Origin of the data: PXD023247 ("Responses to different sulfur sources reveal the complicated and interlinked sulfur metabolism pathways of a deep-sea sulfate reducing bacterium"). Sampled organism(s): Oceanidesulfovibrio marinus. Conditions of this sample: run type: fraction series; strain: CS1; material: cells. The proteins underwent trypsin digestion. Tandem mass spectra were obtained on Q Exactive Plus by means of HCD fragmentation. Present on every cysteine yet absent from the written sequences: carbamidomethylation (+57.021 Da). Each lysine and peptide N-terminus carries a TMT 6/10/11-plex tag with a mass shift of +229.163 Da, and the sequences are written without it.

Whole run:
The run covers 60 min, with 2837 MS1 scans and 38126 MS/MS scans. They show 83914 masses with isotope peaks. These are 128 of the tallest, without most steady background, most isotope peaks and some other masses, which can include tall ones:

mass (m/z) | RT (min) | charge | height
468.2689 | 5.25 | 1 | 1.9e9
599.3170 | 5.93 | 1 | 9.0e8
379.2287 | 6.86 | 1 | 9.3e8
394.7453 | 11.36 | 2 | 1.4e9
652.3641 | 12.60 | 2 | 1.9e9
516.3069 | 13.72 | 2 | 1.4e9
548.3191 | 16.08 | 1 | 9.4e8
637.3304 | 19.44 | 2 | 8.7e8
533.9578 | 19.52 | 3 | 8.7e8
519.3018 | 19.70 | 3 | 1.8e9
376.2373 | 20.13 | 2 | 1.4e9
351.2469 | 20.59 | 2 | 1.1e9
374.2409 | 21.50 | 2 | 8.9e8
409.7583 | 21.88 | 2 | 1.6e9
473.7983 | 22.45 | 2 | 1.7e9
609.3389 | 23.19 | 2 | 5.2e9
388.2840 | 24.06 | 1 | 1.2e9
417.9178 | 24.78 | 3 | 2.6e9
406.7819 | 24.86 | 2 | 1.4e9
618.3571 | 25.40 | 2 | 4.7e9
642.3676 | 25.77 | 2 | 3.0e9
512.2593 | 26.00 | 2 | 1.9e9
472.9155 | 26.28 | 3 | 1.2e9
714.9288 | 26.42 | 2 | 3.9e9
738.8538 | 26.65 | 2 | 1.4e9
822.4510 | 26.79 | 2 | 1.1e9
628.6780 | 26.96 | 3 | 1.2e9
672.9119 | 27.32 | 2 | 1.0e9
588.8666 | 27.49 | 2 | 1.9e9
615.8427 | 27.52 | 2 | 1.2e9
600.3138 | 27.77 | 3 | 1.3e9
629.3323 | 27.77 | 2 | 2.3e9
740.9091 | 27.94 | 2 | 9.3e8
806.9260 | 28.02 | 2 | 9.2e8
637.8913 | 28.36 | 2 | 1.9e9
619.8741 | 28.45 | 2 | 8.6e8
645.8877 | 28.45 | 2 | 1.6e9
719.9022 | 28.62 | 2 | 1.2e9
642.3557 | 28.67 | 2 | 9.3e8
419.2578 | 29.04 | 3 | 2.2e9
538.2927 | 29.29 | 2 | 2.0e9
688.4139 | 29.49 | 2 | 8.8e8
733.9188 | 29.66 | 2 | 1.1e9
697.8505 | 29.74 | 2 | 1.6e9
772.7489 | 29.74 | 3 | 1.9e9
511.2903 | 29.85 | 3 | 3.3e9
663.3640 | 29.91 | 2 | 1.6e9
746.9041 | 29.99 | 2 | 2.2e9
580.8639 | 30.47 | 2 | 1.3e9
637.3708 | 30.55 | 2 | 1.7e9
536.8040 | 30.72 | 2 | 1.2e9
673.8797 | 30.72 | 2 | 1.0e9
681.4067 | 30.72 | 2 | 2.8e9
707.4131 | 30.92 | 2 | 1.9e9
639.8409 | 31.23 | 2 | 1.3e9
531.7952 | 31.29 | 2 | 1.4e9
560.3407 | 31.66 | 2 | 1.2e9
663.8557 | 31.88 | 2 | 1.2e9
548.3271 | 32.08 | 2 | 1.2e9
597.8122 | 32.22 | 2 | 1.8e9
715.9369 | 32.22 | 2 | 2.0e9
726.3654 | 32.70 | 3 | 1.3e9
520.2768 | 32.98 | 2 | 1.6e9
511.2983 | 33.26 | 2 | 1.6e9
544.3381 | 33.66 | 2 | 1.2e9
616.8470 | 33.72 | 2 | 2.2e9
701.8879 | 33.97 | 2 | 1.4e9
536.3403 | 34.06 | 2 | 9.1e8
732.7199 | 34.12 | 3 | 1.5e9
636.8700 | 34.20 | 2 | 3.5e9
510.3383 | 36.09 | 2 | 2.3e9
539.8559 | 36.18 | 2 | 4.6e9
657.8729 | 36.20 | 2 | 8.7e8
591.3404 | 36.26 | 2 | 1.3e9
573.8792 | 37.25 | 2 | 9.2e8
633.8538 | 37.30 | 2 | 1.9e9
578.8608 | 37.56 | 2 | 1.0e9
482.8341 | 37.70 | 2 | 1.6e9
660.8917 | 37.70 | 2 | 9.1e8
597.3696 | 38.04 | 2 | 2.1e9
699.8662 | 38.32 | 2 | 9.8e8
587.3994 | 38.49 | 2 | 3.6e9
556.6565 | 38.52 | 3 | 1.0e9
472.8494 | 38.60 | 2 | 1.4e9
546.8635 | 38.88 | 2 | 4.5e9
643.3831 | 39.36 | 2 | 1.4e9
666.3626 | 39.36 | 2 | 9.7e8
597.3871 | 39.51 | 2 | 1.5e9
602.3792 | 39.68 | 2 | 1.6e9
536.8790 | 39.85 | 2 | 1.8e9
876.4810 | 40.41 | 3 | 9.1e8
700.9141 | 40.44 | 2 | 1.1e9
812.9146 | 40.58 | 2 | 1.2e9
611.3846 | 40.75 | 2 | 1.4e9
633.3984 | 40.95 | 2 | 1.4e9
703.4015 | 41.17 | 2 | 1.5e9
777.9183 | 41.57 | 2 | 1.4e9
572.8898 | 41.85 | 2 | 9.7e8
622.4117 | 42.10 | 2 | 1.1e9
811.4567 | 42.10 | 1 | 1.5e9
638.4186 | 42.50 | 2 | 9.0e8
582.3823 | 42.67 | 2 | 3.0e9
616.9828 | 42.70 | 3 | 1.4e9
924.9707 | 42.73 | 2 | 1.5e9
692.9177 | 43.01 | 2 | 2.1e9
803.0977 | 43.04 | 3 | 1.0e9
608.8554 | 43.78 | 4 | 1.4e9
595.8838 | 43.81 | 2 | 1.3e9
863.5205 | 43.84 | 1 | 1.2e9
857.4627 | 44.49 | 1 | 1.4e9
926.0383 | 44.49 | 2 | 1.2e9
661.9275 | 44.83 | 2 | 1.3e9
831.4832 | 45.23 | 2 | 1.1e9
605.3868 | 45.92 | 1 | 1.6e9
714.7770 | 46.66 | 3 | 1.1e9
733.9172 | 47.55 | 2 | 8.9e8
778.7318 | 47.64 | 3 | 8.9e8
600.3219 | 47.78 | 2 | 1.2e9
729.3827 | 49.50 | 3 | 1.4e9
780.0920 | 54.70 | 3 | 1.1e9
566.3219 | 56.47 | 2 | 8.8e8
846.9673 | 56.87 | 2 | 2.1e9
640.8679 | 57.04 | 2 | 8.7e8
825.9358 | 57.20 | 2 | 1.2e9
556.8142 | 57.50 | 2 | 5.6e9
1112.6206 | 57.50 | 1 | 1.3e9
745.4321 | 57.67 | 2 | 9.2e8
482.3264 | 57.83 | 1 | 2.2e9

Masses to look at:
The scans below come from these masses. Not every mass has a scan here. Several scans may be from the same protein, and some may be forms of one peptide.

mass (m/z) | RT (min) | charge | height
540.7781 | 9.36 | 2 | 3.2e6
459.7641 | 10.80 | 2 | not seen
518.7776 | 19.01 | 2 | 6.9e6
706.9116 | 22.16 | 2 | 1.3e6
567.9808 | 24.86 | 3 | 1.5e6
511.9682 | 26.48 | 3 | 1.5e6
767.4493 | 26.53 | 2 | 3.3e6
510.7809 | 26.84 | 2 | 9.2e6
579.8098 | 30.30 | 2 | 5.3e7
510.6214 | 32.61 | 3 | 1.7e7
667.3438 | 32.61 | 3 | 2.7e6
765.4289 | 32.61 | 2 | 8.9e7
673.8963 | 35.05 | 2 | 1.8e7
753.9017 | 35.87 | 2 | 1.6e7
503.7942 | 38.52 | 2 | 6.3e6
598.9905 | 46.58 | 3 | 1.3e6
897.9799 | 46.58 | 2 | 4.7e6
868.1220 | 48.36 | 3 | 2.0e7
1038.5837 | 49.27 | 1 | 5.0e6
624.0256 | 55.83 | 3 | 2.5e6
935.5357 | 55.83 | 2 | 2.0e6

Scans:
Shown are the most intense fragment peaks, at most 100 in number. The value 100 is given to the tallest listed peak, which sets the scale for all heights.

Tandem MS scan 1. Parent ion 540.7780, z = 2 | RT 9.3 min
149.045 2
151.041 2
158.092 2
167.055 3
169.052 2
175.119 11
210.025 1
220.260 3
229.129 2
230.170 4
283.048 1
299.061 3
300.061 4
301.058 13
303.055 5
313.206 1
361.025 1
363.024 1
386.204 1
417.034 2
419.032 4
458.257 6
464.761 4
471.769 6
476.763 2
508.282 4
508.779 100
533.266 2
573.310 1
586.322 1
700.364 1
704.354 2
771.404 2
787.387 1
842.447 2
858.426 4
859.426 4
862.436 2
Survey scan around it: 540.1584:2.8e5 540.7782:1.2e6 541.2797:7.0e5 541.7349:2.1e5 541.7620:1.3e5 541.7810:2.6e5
Leading candidate: M(ox)MAANAAR
Probability correct: 0.65
Protein: Flagellin (DQK91_13345, A0A6P1ZGJ6), if the peptide is right
Peak identities:
158.092 → y1-NH3
175.119 → y1
229.129 → y2-NH3
230.170 → intact tag
508.779 → precursor-CH4SO++
573.310 → y6
586.322 → b4-CH4SO
700.364 → b5-CH4SO
704.354 → y7
771.404 → b6-CH4SO

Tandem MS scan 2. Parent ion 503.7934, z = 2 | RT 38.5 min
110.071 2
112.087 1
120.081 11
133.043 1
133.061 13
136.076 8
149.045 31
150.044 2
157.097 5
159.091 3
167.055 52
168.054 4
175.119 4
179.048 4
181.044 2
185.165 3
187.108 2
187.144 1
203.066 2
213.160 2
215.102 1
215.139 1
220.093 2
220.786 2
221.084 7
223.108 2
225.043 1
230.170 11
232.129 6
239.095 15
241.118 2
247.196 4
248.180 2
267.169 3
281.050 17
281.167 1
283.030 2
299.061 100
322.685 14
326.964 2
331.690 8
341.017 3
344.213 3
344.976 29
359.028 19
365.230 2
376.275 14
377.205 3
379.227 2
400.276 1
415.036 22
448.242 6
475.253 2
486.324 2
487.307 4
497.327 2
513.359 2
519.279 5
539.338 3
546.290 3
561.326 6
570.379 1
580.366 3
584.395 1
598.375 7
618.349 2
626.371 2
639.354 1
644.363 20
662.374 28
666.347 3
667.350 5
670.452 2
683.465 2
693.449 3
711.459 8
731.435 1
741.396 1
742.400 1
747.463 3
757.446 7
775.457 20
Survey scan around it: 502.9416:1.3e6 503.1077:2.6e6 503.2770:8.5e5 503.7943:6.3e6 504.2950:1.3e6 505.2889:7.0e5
Leading candidate: M(ox)ALTLVGG
Probability correct: 0.99
Protein: Flagellin (DQK91_13345, A0A6P1ZGJ6)
Peak identities:
133.061 → y2
230.170 → intact tag
232.129 → y3
377.205 → b1
448.242 → b2
497.327 → b3-CH4SO
561.326 → b3
598.375 → b4-CH4SO
644.363 → b4-H2O
662.374 → b4
711.459 → b5-CH4SO
747.463 → a5
757.446 → b5-H2O
775.457 → b5
Apparently also in the isolation window: MSAFVDSYK/3 at m/z 502.61, with y1 376.275, b3 519.279, y2 539.338, y3 626.371, b4 666.347, y4 741.396

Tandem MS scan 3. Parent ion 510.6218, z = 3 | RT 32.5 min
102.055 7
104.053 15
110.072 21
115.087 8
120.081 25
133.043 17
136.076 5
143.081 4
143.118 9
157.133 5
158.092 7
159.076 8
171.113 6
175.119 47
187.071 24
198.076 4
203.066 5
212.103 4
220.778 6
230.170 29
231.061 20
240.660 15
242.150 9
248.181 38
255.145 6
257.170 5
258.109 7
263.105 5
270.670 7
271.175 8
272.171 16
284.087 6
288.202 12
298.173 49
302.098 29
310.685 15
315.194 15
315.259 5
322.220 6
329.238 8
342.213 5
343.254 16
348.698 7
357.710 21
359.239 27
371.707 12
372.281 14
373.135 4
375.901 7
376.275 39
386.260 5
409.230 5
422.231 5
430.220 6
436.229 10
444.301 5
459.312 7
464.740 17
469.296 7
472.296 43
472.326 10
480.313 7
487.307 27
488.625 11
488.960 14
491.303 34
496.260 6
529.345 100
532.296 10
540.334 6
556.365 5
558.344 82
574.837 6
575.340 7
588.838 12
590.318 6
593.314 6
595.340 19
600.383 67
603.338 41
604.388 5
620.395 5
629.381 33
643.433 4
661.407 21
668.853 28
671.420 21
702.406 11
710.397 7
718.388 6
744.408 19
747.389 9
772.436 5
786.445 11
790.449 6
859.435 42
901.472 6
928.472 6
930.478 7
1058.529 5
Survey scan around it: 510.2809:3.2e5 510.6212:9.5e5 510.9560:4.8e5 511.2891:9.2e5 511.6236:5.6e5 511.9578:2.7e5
Leading candidate: VGTAADDAAGLAIR
Probability correct: 0.99
Protein: Flagellin (DQK91_13345, A0A6P1ZGJ6)
Peak identities:
158.092 → y1-NH3
175.119 → y1
230.170 → intact tag
242.150 → internal AGL
258.109 → internal AAD
271.175 → y2-NH3
288.202 → y2
302.098 → internal ADD
329.238 → b1
342.213 → y3-NH3
359.239 → y3
373.135 → internal AADD
386.260 → b2
459.312 → a3
469.296 → b3-H2O
472.326 → y4
487.307 → b3
529.345 → y5
540.334 → b4-H2O
558.344 → b4
600.383 → y6
629.381 → b5
671.420 → y7
744.408 → b6
786.445 → y8
859.435 → b7
901.472 → y9
930.478 → b8
1058.529 → b10
Apparently also in the isolation window: IHDFEGIDK/3 at m/z 511.29, with y1 376.275, b2 480.313, y2 491.303, b3 595.340, y3 604.388, y4 661.407, y5 790.449, b6 928.472

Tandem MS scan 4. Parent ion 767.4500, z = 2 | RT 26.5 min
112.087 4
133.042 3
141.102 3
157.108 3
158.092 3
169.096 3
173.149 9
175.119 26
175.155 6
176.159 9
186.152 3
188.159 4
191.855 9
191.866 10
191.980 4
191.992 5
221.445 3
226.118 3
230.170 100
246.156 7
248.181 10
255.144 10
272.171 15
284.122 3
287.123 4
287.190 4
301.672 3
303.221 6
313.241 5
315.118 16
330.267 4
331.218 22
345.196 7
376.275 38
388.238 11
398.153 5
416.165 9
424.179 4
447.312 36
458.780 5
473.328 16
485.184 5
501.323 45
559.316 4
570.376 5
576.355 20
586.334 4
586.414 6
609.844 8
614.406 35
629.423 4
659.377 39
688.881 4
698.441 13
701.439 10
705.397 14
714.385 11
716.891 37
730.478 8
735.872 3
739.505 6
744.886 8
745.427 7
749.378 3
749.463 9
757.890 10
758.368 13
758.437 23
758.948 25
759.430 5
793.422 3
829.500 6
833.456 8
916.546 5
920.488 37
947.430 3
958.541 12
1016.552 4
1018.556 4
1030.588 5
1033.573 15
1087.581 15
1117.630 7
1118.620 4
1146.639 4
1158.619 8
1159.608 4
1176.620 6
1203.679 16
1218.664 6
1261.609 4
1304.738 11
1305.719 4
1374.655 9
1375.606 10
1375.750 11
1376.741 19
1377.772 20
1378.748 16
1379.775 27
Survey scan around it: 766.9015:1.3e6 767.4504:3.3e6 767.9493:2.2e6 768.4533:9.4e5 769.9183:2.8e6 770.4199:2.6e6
Leading candidate: TGLISQEEAK
Probability correct: 0.99
Protein: HAMP domain-containing protein (E8L03_08510, A0ABX6NED8)
Peak identities:
230.170 → intact tag
303.221 → a1
331.218 → b1
376.275 → y1
388.238 → b2
447.312 → y2
473.328 → a3
501.323 → b3
576.355 → y3
586.414 → a4
614.406 → b4
701.439 → b5
705.397 → y4
758.437 → precursor-H2O++
829.500 → b6
833.456 → y5
920.488 → y6
958.541 → b7
1016.552 → y7-NH3
1033.573 → y7
1087.581 → b8
1158.619 → b9
1203.679 → y9

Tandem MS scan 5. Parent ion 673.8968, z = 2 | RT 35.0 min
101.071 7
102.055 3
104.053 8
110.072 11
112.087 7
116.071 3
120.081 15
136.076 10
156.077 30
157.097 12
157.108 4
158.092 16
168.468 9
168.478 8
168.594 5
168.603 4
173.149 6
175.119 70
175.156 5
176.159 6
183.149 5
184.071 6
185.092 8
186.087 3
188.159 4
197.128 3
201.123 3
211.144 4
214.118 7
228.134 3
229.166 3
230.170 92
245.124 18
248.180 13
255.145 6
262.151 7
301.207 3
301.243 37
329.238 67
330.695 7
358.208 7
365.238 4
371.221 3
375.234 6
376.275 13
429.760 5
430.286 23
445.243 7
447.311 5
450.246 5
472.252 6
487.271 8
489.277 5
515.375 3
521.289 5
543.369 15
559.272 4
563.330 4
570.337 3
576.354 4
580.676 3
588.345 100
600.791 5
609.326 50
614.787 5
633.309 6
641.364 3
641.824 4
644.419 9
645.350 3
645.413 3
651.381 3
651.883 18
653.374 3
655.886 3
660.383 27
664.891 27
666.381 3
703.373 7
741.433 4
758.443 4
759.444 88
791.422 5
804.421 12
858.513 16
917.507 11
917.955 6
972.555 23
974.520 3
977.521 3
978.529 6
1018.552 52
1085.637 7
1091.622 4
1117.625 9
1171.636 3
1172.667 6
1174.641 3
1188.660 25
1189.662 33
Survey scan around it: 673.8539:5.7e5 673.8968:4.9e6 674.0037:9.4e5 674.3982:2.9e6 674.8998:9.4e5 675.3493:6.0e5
Leading candidate: VTLTDVNLSR
Probability correct: 0.99
Protein: Ribonuclease R (rnr, A0ABX6N9Z5)
Peak identities:
112.087 → imm. R-NH3
157.108 → y1-H2O
158.092 → y1-NH3
175.119 → y1
201.123 → internal LS
214.118 → internal VN
228.134 → internal NL
230.170 → intact tag
245.124 → y2-NH3
262.151 → y2
301.243 → a1
329.238 → b1
358.208 → y3-NH3
375.234 → y3
430.286 → b2
450.246 → y8-H2O++
472.252 → y4-NH3
489.277 → y4
515.375 → a3
543.369 → b3
570.337 → y5-H2O
588.345 → y5
644.419 → b4
664.891 → precursor-H2O++
703.373 → y6
741.433 → b5-H2O
759.444 → b5
804.421 → y7
858.513 → b6
917.507 → y8
972.555 → b7
1018.552 → y9
1085.637 → b8
1172.667 → b9

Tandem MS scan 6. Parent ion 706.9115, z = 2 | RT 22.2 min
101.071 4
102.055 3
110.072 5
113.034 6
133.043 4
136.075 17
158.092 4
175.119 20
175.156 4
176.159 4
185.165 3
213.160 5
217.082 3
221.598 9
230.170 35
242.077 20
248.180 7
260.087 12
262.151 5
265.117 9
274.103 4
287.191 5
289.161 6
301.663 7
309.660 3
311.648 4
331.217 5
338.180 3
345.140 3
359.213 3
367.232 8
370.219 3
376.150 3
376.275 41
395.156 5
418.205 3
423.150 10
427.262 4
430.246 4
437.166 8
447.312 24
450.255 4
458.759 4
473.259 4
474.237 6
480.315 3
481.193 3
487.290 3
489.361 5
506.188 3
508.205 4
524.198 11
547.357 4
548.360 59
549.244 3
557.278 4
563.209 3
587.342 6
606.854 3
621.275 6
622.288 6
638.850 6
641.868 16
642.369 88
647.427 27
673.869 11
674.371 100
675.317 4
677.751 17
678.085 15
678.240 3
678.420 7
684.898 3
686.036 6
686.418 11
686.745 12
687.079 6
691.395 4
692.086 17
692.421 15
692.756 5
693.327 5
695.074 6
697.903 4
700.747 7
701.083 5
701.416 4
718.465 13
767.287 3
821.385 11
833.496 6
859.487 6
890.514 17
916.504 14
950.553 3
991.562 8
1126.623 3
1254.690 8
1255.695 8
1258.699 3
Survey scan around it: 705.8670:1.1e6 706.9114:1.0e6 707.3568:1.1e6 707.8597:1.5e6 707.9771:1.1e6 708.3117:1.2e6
Leading candidate: GYTGSTLQK
Probability correct: 0.85
Protein: Universal stress protein (E8L03_05005, A0ABX6NCL1)
Peak identities:
101.071 → imm. Q
136.075 → imm. Y
230.170 → intact tag
287.191 → b1
376.275 → y1
450.255 → b2
697.903 → precursor-H2O++
718.465 → y4
1126.623 → y8

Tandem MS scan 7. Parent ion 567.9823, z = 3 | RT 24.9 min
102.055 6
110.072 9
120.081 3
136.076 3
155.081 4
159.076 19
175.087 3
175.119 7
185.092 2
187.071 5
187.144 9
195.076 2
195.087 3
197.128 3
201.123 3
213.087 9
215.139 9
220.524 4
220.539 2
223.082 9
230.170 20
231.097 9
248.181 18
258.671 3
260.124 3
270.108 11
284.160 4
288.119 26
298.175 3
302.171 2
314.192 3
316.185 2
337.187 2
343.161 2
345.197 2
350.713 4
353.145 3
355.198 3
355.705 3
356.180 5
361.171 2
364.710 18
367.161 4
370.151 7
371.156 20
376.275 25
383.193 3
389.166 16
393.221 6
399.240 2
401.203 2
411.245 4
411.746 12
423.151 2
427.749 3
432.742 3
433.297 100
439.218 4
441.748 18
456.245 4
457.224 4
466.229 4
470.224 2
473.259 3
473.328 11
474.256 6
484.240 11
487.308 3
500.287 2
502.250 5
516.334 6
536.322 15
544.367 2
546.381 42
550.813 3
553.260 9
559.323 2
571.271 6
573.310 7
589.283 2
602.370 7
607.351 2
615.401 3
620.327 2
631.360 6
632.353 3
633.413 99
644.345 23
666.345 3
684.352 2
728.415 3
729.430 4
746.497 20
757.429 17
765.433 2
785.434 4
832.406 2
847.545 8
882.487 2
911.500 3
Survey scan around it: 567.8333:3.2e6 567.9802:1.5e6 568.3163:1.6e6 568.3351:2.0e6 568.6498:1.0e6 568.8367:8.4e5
Leading candidate: DVEALPGPNGM(ox)K
Probability correct: 0.85
Protein: Ribonuclease R (rnr, A0ABX6N9Z5)
Peak identities:
102.055 → imm. E
230.170 → intact tag
345.197 → b1
376.275 → y1
473.259 → y7++
516.334 → y3-CH4SO
573.310 → b3
644.345 → b4
729.430 → a5
757.429 → b5
911.500 → b7

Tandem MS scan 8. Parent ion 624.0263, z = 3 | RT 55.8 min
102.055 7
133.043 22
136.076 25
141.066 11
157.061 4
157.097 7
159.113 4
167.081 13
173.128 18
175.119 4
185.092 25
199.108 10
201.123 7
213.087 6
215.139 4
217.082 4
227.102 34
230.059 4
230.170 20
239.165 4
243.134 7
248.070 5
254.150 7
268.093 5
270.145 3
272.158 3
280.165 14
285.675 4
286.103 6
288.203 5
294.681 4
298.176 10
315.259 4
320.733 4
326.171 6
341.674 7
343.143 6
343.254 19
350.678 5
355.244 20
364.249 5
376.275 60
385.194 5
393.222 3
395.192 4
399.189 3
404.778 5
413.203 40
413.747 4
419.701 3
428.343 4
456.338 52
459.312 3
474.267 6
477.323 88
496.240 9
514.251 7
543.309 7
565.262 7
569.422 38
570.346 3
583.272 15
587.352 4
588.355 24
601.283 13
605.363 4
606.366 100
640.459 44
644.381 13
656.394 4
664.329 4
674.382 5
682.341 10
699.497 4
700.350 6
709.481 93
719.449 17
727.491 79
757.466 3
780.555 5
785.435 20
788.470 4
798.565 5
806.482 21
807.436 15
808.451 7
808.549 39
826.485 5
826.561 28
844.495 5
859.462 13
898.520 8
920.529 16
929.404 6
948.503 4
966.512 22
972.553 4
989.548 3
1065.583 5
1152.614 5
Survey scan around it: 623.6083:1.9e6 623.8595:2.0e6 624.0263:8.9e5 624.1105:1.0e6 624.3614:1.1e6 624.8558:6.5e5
Leading candidate: QNALEILGQSLGEIR
Probability correct: 0.90
Protein: HAMP domain-containing protein (E8L03_08510, A0ABX6NED8)
Peak identities:
102.055 → imm. E
175.119 → y1
230.170 → intact tag
288.203 → y2
474.267 → y4
543.309 → b3
587.352 → y5
656.394 → b4
674.382 → y6
785.435 → b5
859.462 → y8
898.520 → b6
972.553 → y9
Apparently also in the isolation window: LIIASVPSLDTSVCSIETK/4 at m/z 623.61, with y1 376.275, b2 456.338, y2 477.323, b3 569.422, y3 606.366, b4 640.459, y4 719.449, b5 727.491, y5 806.482, b6 826.561, y6 966.512, y7 1065.583, y8 1152.614

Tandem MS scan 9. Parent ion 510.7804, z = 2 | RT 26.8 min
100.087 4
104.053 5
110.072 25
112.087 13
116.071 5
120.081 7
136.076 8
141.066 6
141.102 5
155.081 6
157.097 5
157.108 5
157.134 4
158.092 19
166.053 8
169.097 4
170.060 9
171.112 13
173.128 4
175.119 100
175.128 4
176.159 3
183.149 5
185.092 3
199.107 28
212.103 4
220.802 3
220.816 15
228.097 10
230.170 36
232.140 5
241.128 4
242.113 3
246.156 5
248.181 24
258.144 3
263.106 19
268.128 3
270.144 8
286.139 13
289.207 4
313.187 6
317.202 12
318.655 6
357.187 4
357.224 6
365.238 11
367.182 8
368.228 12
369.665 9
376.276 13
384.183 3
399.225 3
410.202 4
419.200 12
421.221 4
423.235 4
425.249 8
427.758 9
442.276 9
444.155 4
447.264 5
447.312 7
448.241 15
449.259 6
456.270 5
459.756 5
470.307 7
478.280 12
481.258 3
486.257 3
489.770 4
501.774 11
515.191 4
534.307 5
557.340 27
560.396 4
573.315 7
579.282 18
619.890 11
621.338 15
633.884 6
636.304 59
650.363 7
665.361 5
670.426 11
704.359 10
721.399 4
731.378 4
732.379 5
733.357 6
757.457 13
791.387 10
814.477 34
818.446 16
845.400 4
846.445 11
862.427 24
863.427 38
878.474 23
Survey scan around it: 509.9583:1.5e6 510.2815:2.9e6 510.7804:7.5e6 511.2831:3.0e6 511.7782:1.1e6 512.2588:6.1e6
Leading candidate: SMMGPLR
Probability correct: 0.99
Protein: Xanthine dehydrogenase family protein molybdopterin-binding subunit (E8L03_08220, A0ABX6NE80)
Peak identities:
104.053 → imm. M
112.087 → imm. R-NH3
157.108 → y1-H2O
158.092 → y1-NH3
175.119 → y1
230.170 → intact tag
289.207 → a1
317.202 → b1
368.228 → y3-NH3
425.249 → y4-NH3
442.276 → y4
448.241 → b2
501.774 → precursor-H2O++
573.315 → y5
579.282 → b3
636.304 → b4
704.359 → y6
733.357 → b5
818.446 → a6
846.445 → b6

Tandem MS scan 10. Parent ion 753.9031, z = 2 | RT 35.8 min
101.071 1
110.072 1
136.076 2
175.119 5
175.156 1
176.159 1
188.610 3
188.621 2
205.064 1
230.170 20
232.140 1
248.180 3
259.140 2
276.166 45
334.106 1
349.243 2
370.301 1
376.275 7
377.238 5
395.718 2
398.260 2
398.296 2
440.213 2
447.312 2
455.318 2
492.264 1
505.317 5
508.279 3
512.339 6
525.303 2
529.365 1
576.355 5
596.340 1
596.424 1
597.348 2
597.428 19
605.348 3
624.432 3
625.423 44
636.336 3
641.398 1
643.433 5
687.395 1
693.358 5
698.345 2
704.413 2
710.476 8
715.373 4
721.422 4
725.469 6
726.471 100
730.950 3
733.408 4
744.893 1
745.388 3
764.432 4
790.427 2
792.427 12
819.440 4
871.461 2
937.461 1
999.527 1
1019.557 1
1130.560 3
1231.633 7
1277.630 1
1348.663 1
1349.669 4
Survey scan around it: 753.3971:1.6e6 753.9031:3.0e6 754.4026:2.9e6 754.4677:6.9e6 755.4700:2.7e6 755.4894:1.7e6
Leading candidate: FMQGVPINDTR
Probability correct: 0.99
Protein: Serine/threonine protein kinase (DQK91_17590, A0A6P1ZDN5)
Peak identities:
101.071 → imm. Q
175.119 → y1
230.170 → intact tag
259.140 → y2-NH3
276.166 → y2
349.243 → a1
377.238 → b1
440.213 → internal PIND
508.279 → b2
636.336 → b3
693.358 → b4
698.345 → y6-NH3
715.373 → y6
744.893 → precursor-H2O++
745.388 → precursor-NH3++
764.432 → a5
792.427 → b5
871.461 → y8
999.527 → y9
1130.560 → y10
1231.633 → b9

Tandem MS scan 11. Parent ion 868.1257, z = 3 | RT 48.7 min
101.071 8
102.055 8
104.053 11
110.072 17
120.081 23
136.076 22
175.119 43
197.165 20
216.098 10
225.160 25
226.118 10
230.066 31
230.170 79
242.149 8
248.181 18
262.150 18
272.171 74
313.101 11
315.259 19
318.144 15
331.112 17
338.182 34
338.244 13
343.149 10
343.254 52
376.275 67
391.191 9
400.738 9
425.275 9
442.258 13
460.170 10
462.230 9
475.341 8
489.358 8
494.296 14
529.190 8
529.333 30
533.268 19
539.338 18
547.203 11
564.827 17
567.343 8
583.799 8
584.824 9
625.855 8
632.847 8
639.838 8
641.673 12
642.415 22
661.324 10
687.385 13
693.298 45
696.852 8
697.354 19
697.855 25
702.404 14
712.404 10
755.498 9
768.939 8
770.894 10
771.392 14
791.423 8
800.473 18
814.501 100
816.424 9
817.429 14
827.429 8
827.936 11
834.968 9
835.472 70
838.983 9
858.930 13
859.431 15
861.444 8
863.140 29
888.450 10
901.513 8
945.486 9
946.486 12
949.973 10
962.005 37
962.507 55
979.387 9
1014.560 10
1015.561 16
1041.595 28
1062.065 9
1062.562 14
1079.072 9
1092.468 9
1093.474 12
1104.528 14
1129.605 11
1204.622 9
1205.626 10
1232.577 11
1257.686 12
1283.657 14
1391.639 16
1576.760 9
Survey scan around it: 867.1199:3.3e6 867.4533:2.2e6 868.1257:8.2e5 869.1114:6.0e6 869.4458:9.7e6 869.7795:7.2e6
Leading candidate: LQN(deam)TITNLEIQSENLQAAESR
Probability correct: 0.90
Runners-up: LQ(deam)NTITNLEIQSENLQAAESR - 0.10
Protein: Flagellin (DQK91_13345, A0A6P1ZGJ6)
Peak identities for the leading candidate:
101.071 → imm. Q
102.055 → imm. E
175.119 → y1
230.170 → intact tag
262.150 → y2
315.259 → a1
343.254 → b1
391.191 → y3
462.230 → y4
533.268 → y5
661.324 → y6
687.385 → b4
800.473 → b5
888.450 → y8
901.513 → b6
949.973 → y17-NH3++
1015.561 → b7
1104.528 → y10
1232.577 → y11
1257.686 → b9

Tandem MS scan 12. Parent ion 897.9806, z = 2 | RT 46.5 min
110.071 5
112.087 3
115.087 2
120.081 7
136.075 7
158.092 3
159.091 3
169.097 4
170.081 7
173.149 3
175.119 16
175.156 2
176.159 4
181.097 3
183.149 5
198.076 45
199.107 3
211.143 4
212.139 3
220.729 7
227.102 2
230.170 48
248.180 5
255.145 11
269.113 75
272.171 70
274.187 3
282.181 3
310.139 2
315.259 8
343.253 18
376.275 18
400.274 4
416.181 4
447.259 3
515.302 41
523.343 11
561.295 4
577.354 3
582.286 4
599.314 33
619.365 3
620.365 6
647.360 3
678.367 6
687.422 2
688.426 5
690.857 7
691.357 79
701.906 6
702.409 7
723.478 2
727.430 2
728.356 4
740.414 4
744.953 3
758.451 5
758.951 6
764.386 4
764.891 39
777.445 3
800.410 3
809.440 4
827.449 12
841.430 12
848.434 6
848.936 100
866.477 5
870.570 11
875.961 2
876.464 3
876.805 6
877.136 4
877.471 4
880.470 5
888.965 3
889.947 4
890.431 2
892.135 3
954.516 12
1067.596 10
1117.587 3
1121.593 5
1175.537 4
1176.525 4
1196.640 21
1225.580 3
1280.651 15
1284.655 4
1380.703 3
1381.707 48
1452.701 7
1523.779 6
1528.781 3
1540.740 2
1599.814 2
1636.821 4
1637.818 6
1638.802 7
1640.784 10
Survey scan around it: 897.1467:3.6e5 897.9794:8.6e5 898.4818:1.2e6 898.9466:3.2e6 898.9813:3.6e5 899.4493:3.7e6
Leading candidate: LGDYYLLEPTEPR
Probability correct: 0.99
Protein: Ribonuclease R (rnr, A0ABX6N9Z5)
Peak identities:
112.087 → imm. R-NH3
136.075 → imm. Y
158.092 → y1-NH3
175.119 → y1
230.170 → intact tag
255.145 → y2-NH3
272.171 → y2
315.259 → a1
343.253 → b1
400.274 → b2
515.302 → b3
582.286 → y5-NH3
599.314 → y5
678.367 → b4
728.356 → y6
841.430 → b5
888.965 → precursor-H2O++
954.516 → b6
1067.596 → b7
1117.587 → y9
1196.640 → b8
1280.651 → y10
1452.701 → y12
1523.779 → b11

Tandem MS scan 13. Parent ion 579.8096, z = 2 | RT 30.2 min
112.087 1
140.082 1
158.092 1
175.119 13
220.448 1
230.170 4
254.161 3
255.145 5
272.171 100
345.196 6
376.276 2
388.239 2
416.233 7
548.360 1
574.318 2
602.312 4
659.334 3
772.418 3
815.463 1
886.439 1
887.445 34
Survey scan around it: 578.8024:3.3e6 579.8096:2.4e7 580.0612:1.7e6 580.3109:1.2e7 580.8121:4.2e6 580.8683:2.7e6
Leading candidate: DAWGLDPR
Probability correct: 0.95
Protein: Ribonuclease R (rnr, A0ABX6N9Z5)
Peak identities:
112.087 → imm. R-NH3
158.092 → y1-NH3
175.119 → y1
230.170 → intact tag
254.161 → y2-H2O
255.145 → y2-NH3
272.171 → y2
345.196 → b1
388.239 → a2
416.233 → b2
574.318 → a3
602.312 → b3
659.334 → b4
772.418 → b5
887.445 → b6

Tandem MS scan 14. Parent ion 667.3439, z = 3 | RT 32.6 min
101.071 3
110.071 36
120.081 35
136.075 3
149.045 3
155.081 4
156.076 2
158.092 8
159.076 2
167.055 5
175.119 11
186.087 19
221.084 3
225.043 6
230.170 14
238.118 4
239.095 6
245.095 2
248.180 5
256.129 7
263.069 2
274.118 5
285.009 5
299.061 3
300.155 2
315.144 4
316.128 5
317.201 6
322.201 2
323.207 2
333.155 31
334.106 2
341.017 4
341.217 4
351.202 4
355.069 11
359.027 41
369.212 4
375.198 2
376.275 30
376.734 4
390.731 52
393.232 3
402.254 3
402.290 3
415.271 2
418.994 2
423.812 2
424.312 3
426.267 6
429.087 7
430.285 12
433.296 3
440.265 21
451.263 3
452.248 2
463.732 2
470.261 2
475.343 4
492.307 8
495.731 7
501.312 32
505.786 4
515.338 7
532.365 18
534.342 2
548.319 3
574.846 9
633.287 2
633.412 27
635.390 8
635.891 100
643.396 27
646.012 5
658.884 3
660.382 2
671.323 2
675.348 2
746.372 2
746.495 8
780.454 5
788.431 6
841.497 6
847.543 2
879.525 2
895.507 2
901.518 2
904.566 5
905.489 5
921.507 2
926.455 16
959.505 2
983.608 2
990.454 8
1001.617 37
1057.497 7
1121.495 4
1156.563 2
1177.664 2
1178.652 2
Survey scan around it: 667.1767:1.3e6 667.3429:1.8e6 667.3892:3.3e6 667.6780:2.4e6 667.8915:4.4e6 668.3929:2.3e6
Leading candidate: TAIQHVMPM(ox)LEEAER
Probability correct: 0.99
Protein: Ribonuclease R (rnr, A0ABX6N9Z5)
Peak identities:
101.071 → imm. Q
110.071 → imm. H
158.092 → y1-NH3
175.119 → y1
230.170 → intact tag
375.198 → y3
390.731 → b5++
402.254 → b2
440.265 → b6++
463.732 → y8-CH4SO++
495.731 → y8++
505.786 → b7++
515.338 → b3
633.287 → y5
643.396 → b4
646.012 → precursor-CH4SO+++
746.372 → y6
780.454 → b5
879.525 → b6
926.455 → y8-CH4SO
990.454 → y8
1057.497 → y9-CH4SO
1121.495 → y9
1156.563 → y10-CH4SO

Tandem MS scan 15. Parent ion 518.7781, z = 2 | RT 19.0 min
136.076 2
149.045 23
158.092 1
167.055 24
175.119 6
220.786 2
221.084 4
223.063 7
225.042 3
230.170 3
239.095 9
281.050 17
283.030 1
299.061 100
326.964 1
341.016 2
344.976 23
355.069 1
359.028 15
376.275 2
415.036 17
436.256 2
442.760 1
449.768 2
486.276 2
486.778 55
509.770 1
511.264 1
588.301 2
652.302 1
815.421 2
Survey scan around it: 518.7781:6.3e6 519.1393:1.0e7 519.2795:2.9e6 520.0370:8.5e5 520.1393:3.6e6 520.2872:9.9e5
Leading candidate: SMM(ox)GPLR
Probability correct: 0.45
Runners-up: SM(ox)MGPLR - 0.45
Protein: Xanthine dehydrogenase family protein molybdopterin-binding subunit (E8L03_08220, A0ABX6NE80)
Peak identities for the leading candidate:
158.092 → y1-NH3
175.119 → y1
230.170 → intact tag
486.778 → precursor-CH4SO++
509.770 → precursor-H2O++
588.301 → b4-CH4SO
652.302 → b4

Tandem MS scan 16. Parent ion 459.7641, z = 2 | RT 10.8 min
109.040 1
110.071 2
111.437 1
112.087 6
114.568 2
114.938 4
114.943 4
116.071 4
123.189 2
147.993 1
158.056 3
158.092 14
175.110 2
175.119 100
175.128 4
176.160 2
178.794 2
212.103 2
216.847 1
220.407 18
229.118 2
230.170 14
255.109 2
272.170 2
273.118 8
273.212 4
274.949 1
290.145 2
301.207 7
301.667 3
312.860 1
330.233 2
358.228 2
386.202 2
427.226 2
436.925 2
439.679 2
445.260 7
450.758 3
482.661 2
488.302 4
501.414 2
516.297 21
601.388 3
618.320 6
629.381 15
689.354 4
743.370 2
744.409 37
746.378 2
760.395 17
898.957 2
Leading candidate: AGSALDR
Probability correct: 0.85
Protein: Ribonuclease R (rnr, A0ABX6N9Z5)
Peak identities:
112.087 → imm. R-NH3
158.092 → y1-NH3
175.119 → y1
229.118 → internal LD
230.170 → intact tag
273.118 → y2-NH3
273.212 → a1
290.145 → y2
301.207 → b1
330.233 → a2
358.228 → b2
386.202 → y3-NH3
445.260 → b3
450.758 → precursor-H2O++
488.302 → a4
516.297 → b4
601.388 → a5
618.320 → y6
629.381 → b5
744.409 → b6

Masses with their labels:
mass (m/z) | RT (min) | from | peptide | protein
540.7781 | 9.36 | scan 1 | M(ox)MAANAAR (uncertain) | Flagellin (A0A6P1ZGJ6), if the peptide is right
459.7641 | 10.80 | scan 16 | AGSALDR | rnr
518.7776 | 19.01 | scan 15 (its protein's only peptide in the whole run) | SMM(ox)GPLR (site uncertain) | Xanthine dehydrogenase family protein molybdopterin-binding subunit (A0ABX6NE80) (rests on one peptide)
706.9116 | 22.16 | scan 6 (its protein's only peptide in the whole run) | GYTGSTLQK | Universal stress protein (A0ABX6NCL1) (rests on one peptide)
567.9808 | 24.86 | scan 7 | DVEALPGPNGM(ox)K | rnr
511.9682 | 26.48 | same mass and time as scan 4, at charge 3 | TGLISQEEAK | HAMP domain-containing protein (A0ABX6NED8)
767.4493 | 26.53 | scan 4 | TGLISQEEAK | HAMP domain-containing protein (A0ABX6NED8)
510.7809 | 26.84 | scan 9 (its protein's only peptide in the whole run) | SMMGPLR | Xanthine dehydrogenase family protein molybdopterin-binding subunit (A0ABX6NE80) (rests on one peptide)
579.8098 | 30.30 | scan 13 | DAWGLDPR | rnr
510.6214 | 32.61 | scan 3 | VGTAADDAAGLAIR | Flagellin (A0A6P1ZGJ6)
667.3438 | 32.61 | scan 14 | TAIQHVMPM(ox)LEEAER | rnr
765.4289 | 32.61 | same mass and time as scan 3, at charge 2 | VGTAADDAAGLAIR | Flagellin (A0A6P1ZGJ6)
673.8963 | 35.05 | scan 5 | VTLTDVNLSR | rnr
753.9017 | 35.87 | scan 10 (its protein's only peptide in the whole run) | FMQGVPINDTR | Serine/threonine protein kinase (A0A6P1ZDN5) (rests on one peptide)
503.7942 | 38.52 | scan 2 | M(ox)ALTLVGG | Flagellin (A0A6P1ZGJ6)
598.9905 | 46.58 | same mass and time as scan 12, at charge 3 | LGDYYLLEPTEPR | rnr
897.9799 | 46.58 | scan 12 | LGDYYLLEPTEPR | rnr
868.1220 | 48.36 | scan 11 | LQN(deam)TITNLEIQSENLQAAESR (site uncertain) | Flagellin (A0A6P1ZGJ6)
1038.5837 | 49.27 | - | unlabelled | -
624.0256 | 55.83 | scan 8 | QNALEILGQSLGEIR | HAMP domain-containing protein (A0ABX6NED8)
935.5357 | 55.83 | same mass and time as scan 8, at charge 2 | QNALEILGQSLGEIR | HAMP domain-containing protein (A0ABX6NED8)

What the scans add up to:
- Scans 2, 3 and 11: 3 peptides of Flagellin (DQK91_13345, A0A6P1ZGJ6). These scans cover residues 38-51, 233-253 and 289-296 of its 296 residues. Scan 1 may belong here too.
- Scans 4 and 8: 2 peptides of HAMP domain-containing protein (E8L03_08510, A0ABX6NED8). These scans cover residues 99-108 and 221-235 of its 1150 residues.
- Scans 5, 7, 12, 13, 14 and 16: 6 peptides of Ribonuclease R (rnr, A0ABX6N9Z5). These scans cover residues 12-19, 157-169, 305-311, 396-410, 593-604 and 702-711 of its 722 residues.